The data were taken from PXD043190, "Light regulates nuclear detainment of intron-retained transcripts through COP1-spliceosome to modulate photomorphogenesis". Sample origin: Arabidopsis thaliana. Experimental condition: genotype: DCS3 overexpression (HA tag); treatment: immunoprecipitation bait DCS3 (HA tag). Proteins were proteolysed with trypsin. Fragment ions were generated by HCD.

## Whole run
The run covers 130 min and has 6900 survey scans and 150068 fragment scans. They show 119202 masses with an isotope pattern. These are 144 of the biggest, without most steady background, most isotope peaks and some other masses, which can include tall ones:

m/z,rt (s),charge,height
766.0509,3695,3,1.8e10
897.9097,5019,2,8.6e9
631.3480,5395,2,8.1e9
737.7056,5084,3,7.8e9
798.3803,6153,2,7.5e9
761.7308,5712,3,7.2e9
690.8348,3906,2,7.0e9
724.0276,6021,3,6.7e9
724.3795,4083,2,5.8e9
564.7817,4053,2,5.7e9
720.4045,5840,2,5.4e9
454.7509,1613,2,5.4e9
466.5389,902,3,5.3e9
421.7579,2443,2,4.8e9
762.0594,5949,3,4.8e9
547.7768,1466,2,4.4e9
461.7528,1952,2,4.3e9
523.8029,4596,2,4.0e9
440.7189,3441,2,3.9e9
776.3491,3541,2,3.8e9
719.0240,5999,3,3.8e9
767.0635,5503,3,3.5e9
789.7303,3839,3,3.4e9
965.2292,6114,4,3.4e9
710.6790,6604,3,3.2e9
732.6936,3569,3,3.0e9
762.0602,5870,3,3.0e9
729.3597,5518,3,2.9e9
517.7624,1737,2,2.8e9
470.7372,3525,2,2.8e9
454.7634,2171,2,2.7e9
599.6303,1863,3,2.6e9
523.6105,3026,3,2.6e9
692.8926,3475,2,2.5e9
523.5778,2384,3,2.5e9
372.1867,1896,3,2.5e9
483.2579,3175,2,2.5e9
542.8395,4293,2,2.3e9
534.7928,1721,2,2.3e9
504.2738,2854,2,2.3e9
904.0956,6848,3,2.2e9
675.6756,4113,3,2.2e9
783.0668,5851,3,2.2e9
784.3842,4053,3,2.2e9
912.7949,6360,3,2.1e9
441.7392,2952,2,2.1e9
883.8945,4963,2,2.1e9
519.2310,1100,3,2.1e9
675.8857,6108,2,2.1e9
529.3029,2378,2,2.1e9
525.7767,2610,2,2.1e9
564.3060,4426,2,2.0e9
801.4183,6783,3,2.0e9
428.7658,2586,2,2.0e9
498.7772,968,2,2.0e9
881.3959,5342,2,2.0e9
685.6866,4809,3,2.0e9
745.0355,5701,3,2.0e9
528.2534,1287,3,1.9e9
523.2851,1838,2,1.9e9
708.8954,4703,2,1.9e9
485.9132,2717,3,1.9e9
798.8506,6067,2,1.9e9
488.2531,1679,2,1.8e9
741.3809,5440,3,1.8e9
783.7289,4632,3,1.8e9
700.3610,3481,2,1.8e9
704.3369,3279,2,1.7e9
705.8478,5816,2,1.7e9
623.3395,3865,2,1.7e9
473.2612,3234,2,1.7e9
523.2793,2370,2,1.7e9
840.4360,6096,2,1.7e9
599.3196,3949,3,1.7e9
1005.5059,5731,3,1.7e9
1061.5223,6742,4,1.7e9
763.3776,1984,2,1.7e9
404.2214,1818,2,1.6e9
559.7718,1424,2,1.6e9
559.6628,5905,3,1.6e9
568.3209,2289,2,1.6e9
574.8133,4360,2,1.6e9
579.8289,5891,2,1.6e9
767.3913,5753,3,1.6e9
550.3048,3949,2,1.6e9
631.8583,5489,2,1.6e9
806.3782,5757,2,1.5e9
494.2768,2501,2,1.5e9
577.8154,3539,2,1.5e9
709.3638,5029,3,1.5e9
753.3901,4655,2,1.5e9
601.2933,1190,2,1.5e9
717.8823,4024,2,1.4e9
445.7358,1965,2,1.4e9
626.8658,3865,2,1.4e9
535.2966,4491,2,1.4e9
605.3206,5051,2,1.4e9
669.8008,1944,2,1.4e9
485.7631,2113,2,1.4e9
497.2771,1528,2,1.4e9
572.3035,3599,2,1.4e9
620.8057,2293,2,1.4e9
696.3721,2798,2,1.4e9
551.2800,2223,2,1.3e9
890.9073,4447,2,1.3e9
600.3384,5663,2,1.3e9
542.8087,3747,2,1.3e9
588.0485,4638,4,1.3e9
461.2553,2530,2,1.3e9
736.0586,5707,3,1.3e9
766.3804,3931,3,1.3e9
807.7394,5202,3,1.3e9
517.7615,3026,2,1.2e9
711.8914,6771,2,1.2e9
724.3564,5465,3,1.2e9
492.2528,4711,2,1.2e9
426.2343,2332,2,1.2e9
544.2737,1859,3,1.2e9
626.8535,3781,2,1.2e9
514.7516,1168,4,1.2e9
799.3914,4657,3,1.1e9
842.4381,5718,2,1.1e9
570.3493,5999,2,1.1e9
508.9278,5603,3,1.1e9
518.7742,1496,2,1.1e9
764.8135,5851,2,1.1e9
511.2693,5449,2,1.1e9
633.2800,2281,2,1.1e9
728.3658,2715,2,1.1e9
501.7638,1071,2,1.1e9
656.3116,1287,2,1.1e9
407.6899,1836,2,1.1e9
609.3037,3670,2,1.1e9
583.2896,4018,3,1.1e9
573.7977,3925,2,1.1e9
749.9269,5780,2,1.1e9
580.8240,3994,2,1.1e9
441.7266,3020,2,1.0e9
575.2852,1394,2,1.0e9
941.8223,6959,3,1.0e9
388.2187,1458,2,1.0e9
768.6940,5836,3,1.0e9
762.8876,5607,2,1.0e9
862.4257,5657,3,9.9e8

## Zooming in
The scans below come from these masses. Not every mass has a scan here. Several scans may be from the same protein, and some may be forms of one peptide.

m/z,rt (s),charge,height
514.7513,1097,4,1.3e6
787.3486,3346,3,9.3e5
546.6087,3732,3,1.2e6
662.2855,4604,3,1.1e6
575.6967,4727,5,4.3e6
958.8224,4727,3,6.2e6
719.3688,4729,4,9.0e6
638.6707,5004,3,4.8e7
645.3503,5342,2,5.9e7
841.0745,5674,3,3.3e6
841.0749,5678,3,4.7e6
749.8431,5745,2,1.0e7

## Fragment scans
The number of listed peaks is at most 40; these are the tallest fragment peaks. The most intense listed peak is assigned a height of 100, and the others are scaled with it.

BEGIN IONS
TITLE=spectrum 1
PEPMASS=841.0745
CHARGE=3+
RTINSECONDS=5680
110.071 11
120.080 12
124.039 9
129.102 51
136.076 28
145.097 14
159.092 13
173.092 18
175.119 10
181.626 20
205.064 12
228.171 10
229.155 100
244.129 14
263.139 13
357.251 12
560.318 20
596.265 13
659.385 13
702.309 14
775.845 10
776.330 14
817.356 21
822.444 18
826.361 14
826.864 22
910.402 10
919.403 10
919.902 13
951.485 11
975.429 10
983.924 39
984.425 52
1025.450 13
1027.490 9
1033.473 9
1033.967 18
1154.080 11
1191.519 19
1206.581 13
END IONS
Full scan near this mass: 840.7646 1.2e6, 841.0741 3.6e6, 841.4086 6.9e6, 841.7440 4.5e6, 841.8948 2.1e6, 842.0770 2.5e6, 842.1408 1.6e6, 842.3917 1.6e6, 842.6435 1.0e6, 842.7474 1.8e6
Top candidate: TAAYGHFGRDDPDFTWEVVKPL - 0.99
From: S-adenosylmethionine synthase 3 (METK3, Q9SJL8) (or a close relative)
Identified fragments:
m/z 229.155: y2 +PL
m/z 357.251: y3 +K
m/z 173.092: b2 +TA
m/z 244.129: b3 +A
m/z 1191.519: b11
m/z 596.265: b11++
m/z 702.309: b13++ +PD
m/z 775.845: b14++ +F
m/z 826.361: b15++ +T
m/z 919.403: b16++ +W
m/z 983.924: b17++ +E
m/z 1033.473: b18++ +V
m/z 817.356: b15-H2O++
m/z 910.402: b16-H2O++
m/z 145.097: a2
m/z 228.171: VK internal
m/z 776.330: PDFTWE internal
m/z 110.071: H immonium
m/z 120.080: F immonium
m/z 136.076: Y immonium
m/z 159.092: W immonium
m/z 826.864: b15++ iso1
m/z 919.902: b16++ iso1
m/z 984.425: b17++ iso1
m/z 1033.967: b18++ iso1

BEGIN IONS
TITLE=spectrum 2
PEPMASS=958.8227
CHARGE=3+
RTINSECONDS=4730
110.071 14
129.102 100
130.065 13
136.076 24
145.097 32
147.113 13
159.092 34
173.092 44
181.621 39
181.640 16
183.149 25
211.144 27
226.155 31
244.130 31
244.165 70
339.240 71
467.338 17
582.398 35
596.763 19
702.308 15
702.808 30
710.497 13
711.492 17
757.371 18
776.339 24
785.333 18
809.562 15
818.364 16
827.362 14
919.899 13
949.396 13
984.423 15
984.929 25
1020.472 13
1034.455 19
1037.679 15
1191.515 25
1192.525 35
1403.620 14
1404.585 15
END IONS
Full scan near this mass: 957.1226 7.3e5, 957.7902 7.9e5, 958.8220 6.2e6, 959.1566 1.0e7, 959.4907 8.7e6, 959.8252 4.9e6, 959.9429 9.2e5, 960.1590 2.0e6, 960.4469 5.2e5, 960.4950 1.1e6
Against scan 1, this peptide measures about 353.24 Da heavier. The peaks in common include scan 1's b2, b3, b11 and b13++. Shifted by that mass: scan 1's y2 to 582.398 (y5 here), y3 to 710.497 (y6 here).
Top candidate: TAAYGHFGRDDPDFTWEVVKPLKPK - 0.90
From: S-adenosylmethionine synthase 3 (METK3, Q9SJL8)
Identified fragments:
m/z 147.113: y1 +K
m/z 244.165: y2 +P
m/z 582.398: y5 +PLK
m/z 710.497: y6 +K
m/z 809.562: y7 +V
m/z 1037.679: y9 +EV
m/z 173.092: b2 +TA
m/z 244.130: b3 +A
m/z 1191.515: b11
m/z 1403.620: b13 +PD
m/z 702.308: b13++
m/z 129.102: y1-H2O
m/z 226.155: y2-H2O
m/z 467.338: y4-H2O
m/z 145.097: a2
m/z 339.240: KPL internal
m/z 110.071: H immonium
m/z 136.076: Y immonium
m/z 159.092: W immonium
m/z 1192.525: b11 iso1

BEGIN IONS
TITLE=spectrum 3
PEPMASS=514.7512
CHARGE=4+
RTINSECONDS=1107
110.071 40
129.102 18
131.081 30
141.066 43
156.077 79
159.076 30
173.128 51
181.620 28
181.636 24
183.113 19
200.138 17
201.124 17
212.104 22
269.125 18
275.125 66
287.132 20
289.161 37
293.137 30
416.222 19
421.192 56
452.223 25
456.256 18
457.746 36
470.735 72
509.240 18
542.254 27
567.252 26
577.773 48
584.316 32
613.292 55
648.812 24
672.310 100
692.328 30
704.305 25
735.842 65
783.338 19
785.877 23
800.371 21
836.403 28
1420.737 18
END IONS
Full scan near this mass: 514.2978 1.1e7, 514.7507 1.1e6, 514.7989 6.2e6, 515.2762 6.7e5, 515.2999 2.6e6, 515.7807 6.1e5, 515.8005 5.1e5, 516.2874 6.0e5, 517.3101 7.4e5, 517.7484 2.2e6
Top candidate: no reliable match

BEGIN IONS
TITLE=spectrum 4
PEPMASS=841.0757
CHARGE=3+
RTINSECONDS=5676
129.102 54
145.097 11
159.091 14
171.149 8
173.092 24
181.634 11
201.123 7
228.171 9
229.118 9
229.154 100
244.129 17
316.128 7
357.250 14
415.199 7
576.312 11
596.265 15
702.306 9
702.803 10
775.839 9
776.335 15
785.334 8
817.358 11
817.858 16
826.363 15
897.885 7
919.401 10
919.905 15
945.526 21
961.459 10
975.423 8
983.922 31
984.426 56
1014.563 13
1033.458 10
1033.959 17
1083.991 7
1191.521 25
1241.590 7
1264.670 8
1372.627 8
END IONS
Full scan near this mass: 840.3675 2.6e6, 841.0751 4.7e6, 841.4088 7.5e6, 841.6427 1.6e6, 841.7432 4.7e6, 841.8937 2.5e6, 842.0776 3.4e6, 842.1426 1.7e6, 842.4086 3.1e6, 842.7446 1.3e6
Same precursor as scan 1 and at about the same time. Shared peaks include that scan's b13++, b14++, b15++, b16++, b17++, b18++, y2 and y3.
Top candidate: TAAYGHFGRDDPDFTWEVVKPL - 0.99
From: S-adenosylmethionine synthase 3 (METK3, Q9SJL8) (or a close relative)
Identified fragments:
m/z 229.154: y2 +PL
m/z 357.250: y3 +K
m/z 173.092: b2 +TA
m/z 244.129: b3 +A
m/z 961.459: b9
m/z 1191.521: b11 +DD
m/z 596.265: b11++
m/z 702.306: b13++ +PD
m/z 775.839: b14++ +F
m/z 826.363: b15++ +T
m/z 919.401: b16++ +W
m/z 983.922: b17++ +E
m/z 1033.458: b18++ +V
m/z 817.358: b15-H2O++
m/z 817.858: b15-NH3++
m/z 145.097: a2
m/z 201.123: EV-CO internal
m/z 228.171: VK internal
m/z 229.118: EV internal
m/z 316.128: WE internal
m/z 415.199: WEV internal
m/z 159.091: W immonium
m/z 702.803: b13++ iso1
m/z 776.335: b14++ iso1
m/z 919.905: b16++ iso1
m/z 984.426: b17++ iso1
m/z 1033.959: b18++ iso1

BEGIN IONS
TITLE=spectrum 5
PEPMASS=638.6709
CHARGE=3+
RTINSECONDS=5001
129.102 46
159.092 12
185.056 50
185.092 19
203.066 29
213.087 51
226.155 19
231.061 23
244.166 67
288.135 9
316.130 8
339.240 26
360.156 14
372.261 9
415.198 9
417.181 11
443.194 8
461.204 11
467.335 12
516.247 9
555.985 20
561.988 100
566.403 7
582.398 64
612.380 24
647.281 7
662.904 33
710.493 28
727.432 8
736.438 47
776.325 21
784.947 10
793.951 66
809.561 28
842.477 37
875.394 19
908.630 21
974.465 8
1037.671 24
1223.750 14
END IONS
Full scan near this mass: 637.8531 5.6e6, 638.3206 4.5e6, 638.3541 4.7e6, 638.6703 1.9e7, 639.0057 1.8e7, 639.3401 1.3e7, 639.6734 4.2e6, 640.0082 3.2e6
Relative to scan 2, this peptide measures about 960.46 Da lighter. The peaks in common include scan 2's y2, y5, y6, y7 and y9. Moved by the same mass: that scan's b11 to 231.061 (b2 here).
Top candidate: DDPDFTWEVVKPLKPK - 0.99
From: S-adenosylmethionine synthase 3 (METK3, Q9SJL8)
Identified fragments:
m/z 244.166: y2 +PK
m/z 372.261: y3 +K
m/z 582.398: y5 +PL
m/z 710.493: y6 +K
m/z 809.561: y7 +V
m/z 908.630: y8 +V
m/z 1037.671: y9 +E
m/z 1223.750: y10 +W
m/z 612.380: y10++
m/z 662.904: y11++ +T
m/z 736.438: y12++ +F
m/z 793.951: y13++ +D
m/z 842.477: y14++ +P
m/z 561.988: y14+++
m/z 231.061: b2 +DD
m/z 129.102: y1-H2O
m/z 226.155: y2-H2O
m/z 467.335: y4-H2O
m/z 727.432: y12-H2O++
m/z 784.947: y13-H2O++
m/z 203.066: a2
m/z 185.092: DP-CO internal
m/z 213.087: DP internal
m/z 288.135: TW internal
m/z 316.130: WE internal
m/z 339.240: KPL internal
m/z 360.156: PDF internal
m/z 415.198: WEV internal
m/z 417.181: TWE internal
m/z 461.204: PDFT internal
m/z 516.247: TWEV internal
m/z 647.281: PDFTW internal
m/z 776.325: PDFTWE internal
m/z 159.092: W immonium

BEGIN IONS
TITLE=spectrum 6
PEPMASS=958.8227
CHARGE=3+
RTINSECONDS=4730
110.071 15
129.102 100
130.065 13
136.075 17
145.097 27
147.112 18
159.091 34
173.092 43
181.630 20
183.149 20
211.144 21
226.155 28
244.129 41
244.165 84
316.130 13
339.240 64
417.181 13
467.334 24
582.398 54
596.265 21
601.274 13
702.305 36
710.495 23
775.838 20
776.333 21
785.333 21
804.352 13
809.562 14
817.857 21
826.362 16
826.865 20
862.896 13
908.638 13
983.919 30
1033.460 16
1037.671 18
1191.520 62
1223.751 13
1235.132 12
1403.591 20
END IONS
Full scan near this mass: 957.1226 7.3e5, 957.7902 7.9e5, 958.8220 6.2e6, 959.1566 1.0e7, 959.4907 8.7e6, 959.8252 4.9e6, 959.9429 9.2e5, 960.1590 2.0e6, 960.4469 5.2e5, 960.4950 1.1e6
Same precursor as scan 2 and at about the same time. Shared peaks include that scan's b13, b13++, y1, y2, y5, y6, y7 and y9.
Top candidate: TAAYGHFGRDDPDFTWEVVKPLKPK - 0.99
From: S-adenosylmethionine synthase 3 (METK3, Q9SJL8)
Identified fragments:
m/z 147.112: y1 +K
m/z 244.165: y2 +P
m/z 582.398: y5 +PLK
m/z 710.495: y6 +K
m/z 809.562: y7 +V
m/z 908.638: y8 +V
m/z 1037.671: y9 +E
m/z 1223.751: y10 +W
m/z 173.092: b2 +TA
m/z 244.129: b3 +A
m/z 601.274: b6 +YGH
m/z 1191.520: b11
m/z 596.265: b11++
m/z 1403.591: b13 +PD
m/z 702.305: b13++
m/z 775.838: b14++ +F
m/z 826.362: b15++ +T
m/z 983.919: b17++ +WE
m/z 1033.460: b18++ +V
m/z 129.102: y1-H2O
m/z 226.155: y2-H2O
m/z 467.334: y4-H2O
m/z 817.857: b15-NH3++
m/z 145.097: a2
m/z 183.149: PL-CO internal
m/z 211.144: PL internal
m/z 316.130: WE internal
m/z 339.240: KPL internal
m/z 110.071: H immonium
m/z 136.075: Y immonium
m/z 159.091: W immonium
m/z 776.333: b14++ iso1
m/z 826.865: b15++ iso1

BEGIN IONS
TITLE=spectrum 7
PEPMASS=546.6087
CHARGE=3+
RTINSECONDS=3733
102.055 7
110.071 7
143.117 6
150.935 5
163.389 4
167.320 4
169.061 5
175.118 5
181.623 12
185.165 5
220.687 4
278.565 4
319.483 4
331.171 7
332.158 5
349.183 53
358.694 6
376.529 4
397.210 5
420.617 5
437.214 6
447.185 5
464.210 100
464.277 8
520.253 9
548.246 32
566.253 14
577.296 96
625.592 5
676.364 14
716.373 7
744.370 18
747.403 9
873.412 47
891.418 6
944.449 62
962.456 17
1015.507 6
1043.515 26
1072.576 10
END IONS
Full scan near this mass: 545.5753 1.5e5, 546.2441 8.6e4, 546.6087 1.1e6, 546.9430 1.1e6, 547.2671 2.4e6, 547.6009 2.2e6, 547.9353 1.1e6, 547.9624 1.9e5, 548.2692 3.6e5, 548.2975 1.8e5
Top candidate: EGELHPVEAVIDSSR - 0.99
From: hypothetical protein (At3g58600, A0A384KZ18)
Identified fragments:
m/z 175.118: y1 +R
m/z 349.183: y3 +SS
m/z 464.210: y4 +D
m/z 577.296: y5 +I
m/z 676.364: y6 +V
m/z 747.403: y7 +A
m/z 1072.576: y10 +PVE
m/z 566.253: b5
m/z 332.158: b6++ +P
m/z 891.418: b8 +VE
m/z 962.456: b9 +A
m/z 331.171: y3-H2O
m/z 447.185: y4-NH3
m/z 169.061: b2-H2O
m/z 548.246: b5-H2O
m/z 744.370: b7-H2O
m/z 873.412: b8-H2O
m/z 437.214: b8-H2O++
m/z 944.449: b9-H2O
m/z 1043.515: b10-H2O
m/z 102.055: a1
m/z 397.210: PVEA internal
m/z 110.071: H immonium

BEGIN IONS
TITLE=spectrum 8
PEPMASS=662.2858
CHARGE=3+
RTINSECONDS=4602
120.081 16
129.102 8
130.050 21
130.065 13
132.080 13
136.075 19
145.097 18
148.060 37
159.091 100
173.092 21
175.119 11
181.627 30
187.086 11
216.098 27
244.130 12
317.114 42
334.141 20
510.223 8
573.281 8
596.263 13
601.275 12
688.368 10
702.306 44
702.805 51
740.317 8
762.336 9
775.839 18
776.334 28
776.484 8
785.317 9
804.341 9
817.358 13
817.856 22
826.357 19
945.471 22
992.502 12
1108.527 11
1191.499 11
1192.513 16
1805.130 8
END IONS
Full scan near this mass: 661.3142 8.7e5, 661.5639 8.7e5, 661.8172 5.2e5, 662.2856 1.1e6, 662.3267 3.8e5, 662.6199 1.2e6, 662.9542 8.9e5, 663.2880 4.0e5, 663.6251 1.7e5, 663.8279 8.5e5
Against scan 1, the neutral mass is about 536.37 Da lighter. Recurring here: scan 1's b2, b3, b11++, b13++, b14++ and b15++.
Top candidate: TAAYGHFGRDDPDFTWE - 0.99
From: S-adenosylmethionine synthase 3 (METK3, Q9SJL8) (or a close relative)
Identified fragments:
m/z 148.060: y1 +E
m/z 334.141: y2 +W
m/z 173.092: b2 +TA
m/z 244.130: b3 +A
m/z 601.275: b6 +YGH
m/z 596.263: b11++
m/z 702.306: b13++ +PD
m/z 775.839: b14++ +F
m/z 826.357: b15++ +T
m/z 130.050: y1-H2O
m/z 776.334: y6-H2O
m/z 817.358: b15-H2O++
m/z 817.856: b15-NH3++
m/z 145.097: a2
m/z 573.281: a6
m/z 120.081: F immonium
m/z 136.075: Y immonium
m/z 159.091: W immonium
m/z 702.805: b13++ iso1

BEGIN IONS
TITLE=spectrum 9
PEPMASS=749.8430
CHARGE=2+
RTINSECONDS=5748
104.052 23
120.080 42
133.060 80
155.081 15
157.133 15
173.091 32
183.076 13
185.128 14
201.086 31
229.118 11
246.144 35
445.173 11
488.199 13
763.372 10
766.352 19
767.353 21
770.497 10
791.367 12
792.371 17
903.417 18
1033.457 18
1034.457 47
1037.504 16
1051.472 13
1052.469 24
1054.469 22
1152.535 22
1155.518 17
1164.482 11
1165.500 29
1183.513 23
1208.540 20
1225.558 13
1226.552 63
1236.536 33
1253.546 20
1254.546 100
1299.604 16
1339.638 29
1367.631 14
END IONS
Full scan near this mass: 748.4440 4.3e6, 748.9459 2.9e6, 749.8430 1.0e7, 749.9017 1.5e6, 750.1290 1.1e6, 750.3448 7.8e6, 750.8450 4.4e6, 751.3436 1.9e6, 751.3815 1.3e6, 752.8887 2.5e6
Top candidate: EAFDFRPGMMAIN - 0.90
From: S-adenosylmethionine synthase 3 (METK3, Q9SJL8)
Identified fragments:
m/z 133.060: y1 +N
m/z 246.144: y2 +I
m/z 201.086: b2 +EA
m/z 766.352: b6
m/z 1051.472: b9 +PGM
m/z 1253.546: b11 +MA
m/z 229.118: y2-NH3
m/z 183.076: b2-H2O
m/z 445.173: b4-H2O
m/z 1033.457: b9-H2O
m/z 1164.482: b10-H2O
m/z 173.091: a2
m/z 155.081: PG internal
m/z 157.133: AI-CO internal
m/z 185.128: AI internal
m/z 488.199: PGMMA internal
m/z 104.052: M immonium
m/z 120.080: F immonium

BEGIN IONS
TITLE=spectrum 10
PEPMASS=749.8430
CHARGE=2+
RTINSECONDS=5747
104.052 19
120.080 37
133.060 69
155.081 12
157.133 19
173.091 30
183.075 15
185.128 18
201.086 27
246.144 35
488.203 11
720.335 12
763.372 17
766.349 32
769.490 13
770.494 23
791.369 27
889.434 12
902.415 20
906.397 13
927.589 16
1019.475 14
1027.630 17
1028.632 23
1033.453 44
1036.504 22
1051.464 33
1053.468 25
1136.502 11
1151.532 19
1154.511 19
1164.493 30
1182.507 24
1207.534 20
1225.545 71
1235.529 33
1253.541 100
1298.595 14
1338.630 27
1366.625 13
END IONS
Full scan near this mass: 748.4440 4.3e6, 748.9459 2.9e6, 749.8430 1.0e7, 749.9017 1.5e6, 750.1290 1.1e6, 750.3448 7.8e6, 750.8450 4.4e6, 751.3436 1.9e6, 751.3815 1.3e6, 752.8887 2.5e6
Same precursor as scan 9 and at about the same time. The peaks in common include that scan's b2, b6, b9, b11, y1 and y2.
Top candidate: EAFDFRPGMMAIN - 0.99
From: S-adenosylmethionine synthase 3 (METK3, Q9SJL8)
Identified fragments:
m/z 133.060: y1 +N
m/z 246.144: y2 +I
m/z 889.434: y8
m/z 1036.504: y9 +F
m/z 1151.532: y10 +D
m/z 1298.595: y11 +F
m/z 201.086: b2 +EA
m/z 766.349: b6
m/z 1051.464: b9 +PGM
m/z 1182.507: b10 +M
m/z 1253.541: b11 +A
m/z 1366.625: b12 +I
m/z 1019.475: y9-NH3
m/z 183.075: b2-H2O
m/z 902.415: b8-H2O
m/z 1033.453: b9-H2O
m/z 1164.493: b10-H2O
m/z 1235.529: b11-H2O
m/z 173.091: a2
m/z 1154.511: a10
m/z 1225.545: a11
m/z 1338.630: a12
m/z 155.081: PG internal
m/z 157.133: AI-CO internal
m/z 185.128: AI internal
m/z 104.052: M immonium
m/z 120.080: F immonium

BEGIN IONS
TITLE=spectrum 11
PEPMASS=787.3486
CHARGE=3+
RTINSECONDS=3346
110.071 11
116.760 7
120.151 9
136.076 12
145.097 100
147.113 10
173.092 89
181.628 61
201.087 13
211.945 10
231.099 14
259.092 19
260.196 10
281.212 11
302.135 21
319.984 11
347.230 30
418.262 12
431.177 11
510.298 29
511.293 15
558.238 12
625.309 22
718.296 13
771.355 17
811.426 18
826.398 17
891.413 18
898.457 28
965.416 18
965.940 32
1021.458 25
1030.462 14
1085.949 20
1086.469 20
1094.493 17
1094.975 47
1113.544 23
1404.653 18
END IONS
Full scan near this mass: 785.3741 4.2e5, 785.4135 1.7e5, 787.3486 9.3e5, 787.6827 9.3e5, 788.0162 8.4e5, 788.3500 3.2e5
Top candidate: TAEEMEQHYQNTSSVDYSLK - 0.99
From: hypothetical protein (At3g58600, A0A384KZ18)
Identified fragments:
m/z 147.113: y1 +K
m/z 260.196: y2 +L
m/z 347.230: y3 +S
m/z 510.298: y4 +Y
m/z 625.309: y5 +D
m/z 811.426: y7 +SV
m/z 898.457: y8 +S
m/z 1113.544: y10 +NT
m/z 1404.653: y12 +YQ
m/z 771.355: y13++ +H
m/z 1094.493: y18++
m/z 173.092: b2 +TA
m/z 302.135: b3 +E
m/z 431.177: b4 +E
m/z 826.398: y14-H2O++
m/z 891.413: y15-NH3++
m/z 1021.458: y17-NH3++
m/z 1085.949: y18-NH3++
m/z 145.097: a2
m/z 201.087: AE internal
m/z 231.099: EE-CO internal
m/z 259.092: EE internal
m/z 110.071: H immonium
m/z 136.076: Y immonium

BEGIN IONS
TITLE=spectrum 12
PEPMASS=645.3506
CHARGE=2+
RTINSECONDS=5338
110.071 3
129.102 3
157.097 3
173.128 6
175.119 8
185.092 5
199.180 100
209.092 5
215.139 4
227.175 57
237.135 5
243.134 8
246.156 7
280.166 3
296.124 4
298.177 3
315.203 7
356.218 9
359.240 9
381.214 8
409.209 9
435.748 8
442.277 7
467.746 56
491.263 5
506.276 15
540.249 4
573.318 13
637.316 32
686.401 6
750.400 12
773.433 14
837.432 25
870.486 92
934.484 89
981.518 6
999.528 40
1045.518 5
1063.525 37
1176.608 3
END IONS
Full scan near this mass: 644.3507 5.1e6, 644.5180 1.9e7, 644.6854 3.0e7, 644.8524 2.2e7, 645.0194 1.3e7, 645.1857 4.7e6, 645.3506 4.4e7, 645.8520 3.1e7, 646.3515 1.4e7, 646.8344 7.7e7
Top candidate: IIEPSLMM(ox)LAR - 0.98
From: Ubiquitin-ribosomal protein eL40z fusion protein (RPL40A, B9DHA6)
Identified fragments:
m/z 175.119: y1 +R
m/z 246.156: y2 +A
m/z 359.240: y3 +L
m/z 506.276: y4 +M(ox)
m/z 637.316: y5 +M
m/z 750.400: y6 +L
m/z 837.432: y7 +S
m/z 934.484: y8 +P
m/z 467.746: y8++
m/z 1063.525: y9 +E
m/z 1176.608: y10 +I
m/z 227.175: b2 +II
m/z 356.218: b3 +E
m/z 442.277: y4-CH4SO
m/z 573.318: y5-CH4SO
m/z 686.401: y6-CH4SO
m/z 773.433: y7-CH4SO
m/z 870.486: y8-CH4SO
m/z 435.748: y8-CH4SO++
m/z 999.528: y9-CH4SO
m/z 1045.518: y9-H2O
m/z 199.180: a2
m/z 157.097: PS-CO internal
m/z 185.092: PS internal
m/z 215.139: IE-CO internal
m/z 243.134: IE internal
m/z 280.166: PSL-H2O internal
m/z 298.177: PSL internal

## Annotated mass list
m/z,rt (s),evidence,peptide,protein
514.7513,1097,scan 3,unknown,-
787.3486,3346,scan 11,TAEEMEQHYQNTSSVDYSLK,hypothetical protein (A0A384KZ18)
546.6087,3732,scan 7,EGELHPVEAVIDSSR,hypothetical protein (A0A384KZ18)
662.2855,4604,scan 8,TAAYGHFGRDDPDFTWE,METK3 (or a close relative)
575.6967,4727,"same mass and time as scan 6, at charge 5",TAAYGHFGRDDPDFTWEVVKPLKPK,METK3
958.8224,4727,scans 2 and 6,TAAYGHFGRDDPDFTWEVVKPLKPK,METK3
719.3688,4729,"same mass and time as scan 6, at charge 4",TAAYGHFGRDDPDFTWEVVKPLKPK,METK3
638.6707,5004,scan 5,DDPDFTWEVVKPLKPK,METK3
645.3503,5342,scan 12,IIEPSLMM(ox)LAR,RPL40A
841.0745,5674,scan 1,TAAYGHFGRDDPDFTWEVVKPL,METK3 (or a close relative)
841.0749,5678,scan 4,TAAYGHFGRDDPDFTWEVVKPL,METK3 (or a close relative)
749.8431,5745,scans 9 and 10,EAFDFRPGMMAIN,METK3

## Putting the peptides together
- Scans 1, 2, 4, 5, 6, 8, 9 and 10: 5 peptides of S-adenosylmethionine synthase 3 (METK3, Q9SJL8). These scans cover residues 339-351 and 365-389 of its 390 residues. 2 of the peptides could also come from a close relative.
- Scans 7 and 11: 2 peptides of hypothetical protein (At3g58600, A0A384KZ18). These scans cover residues 101-115 and 163-182 of its 302 residues.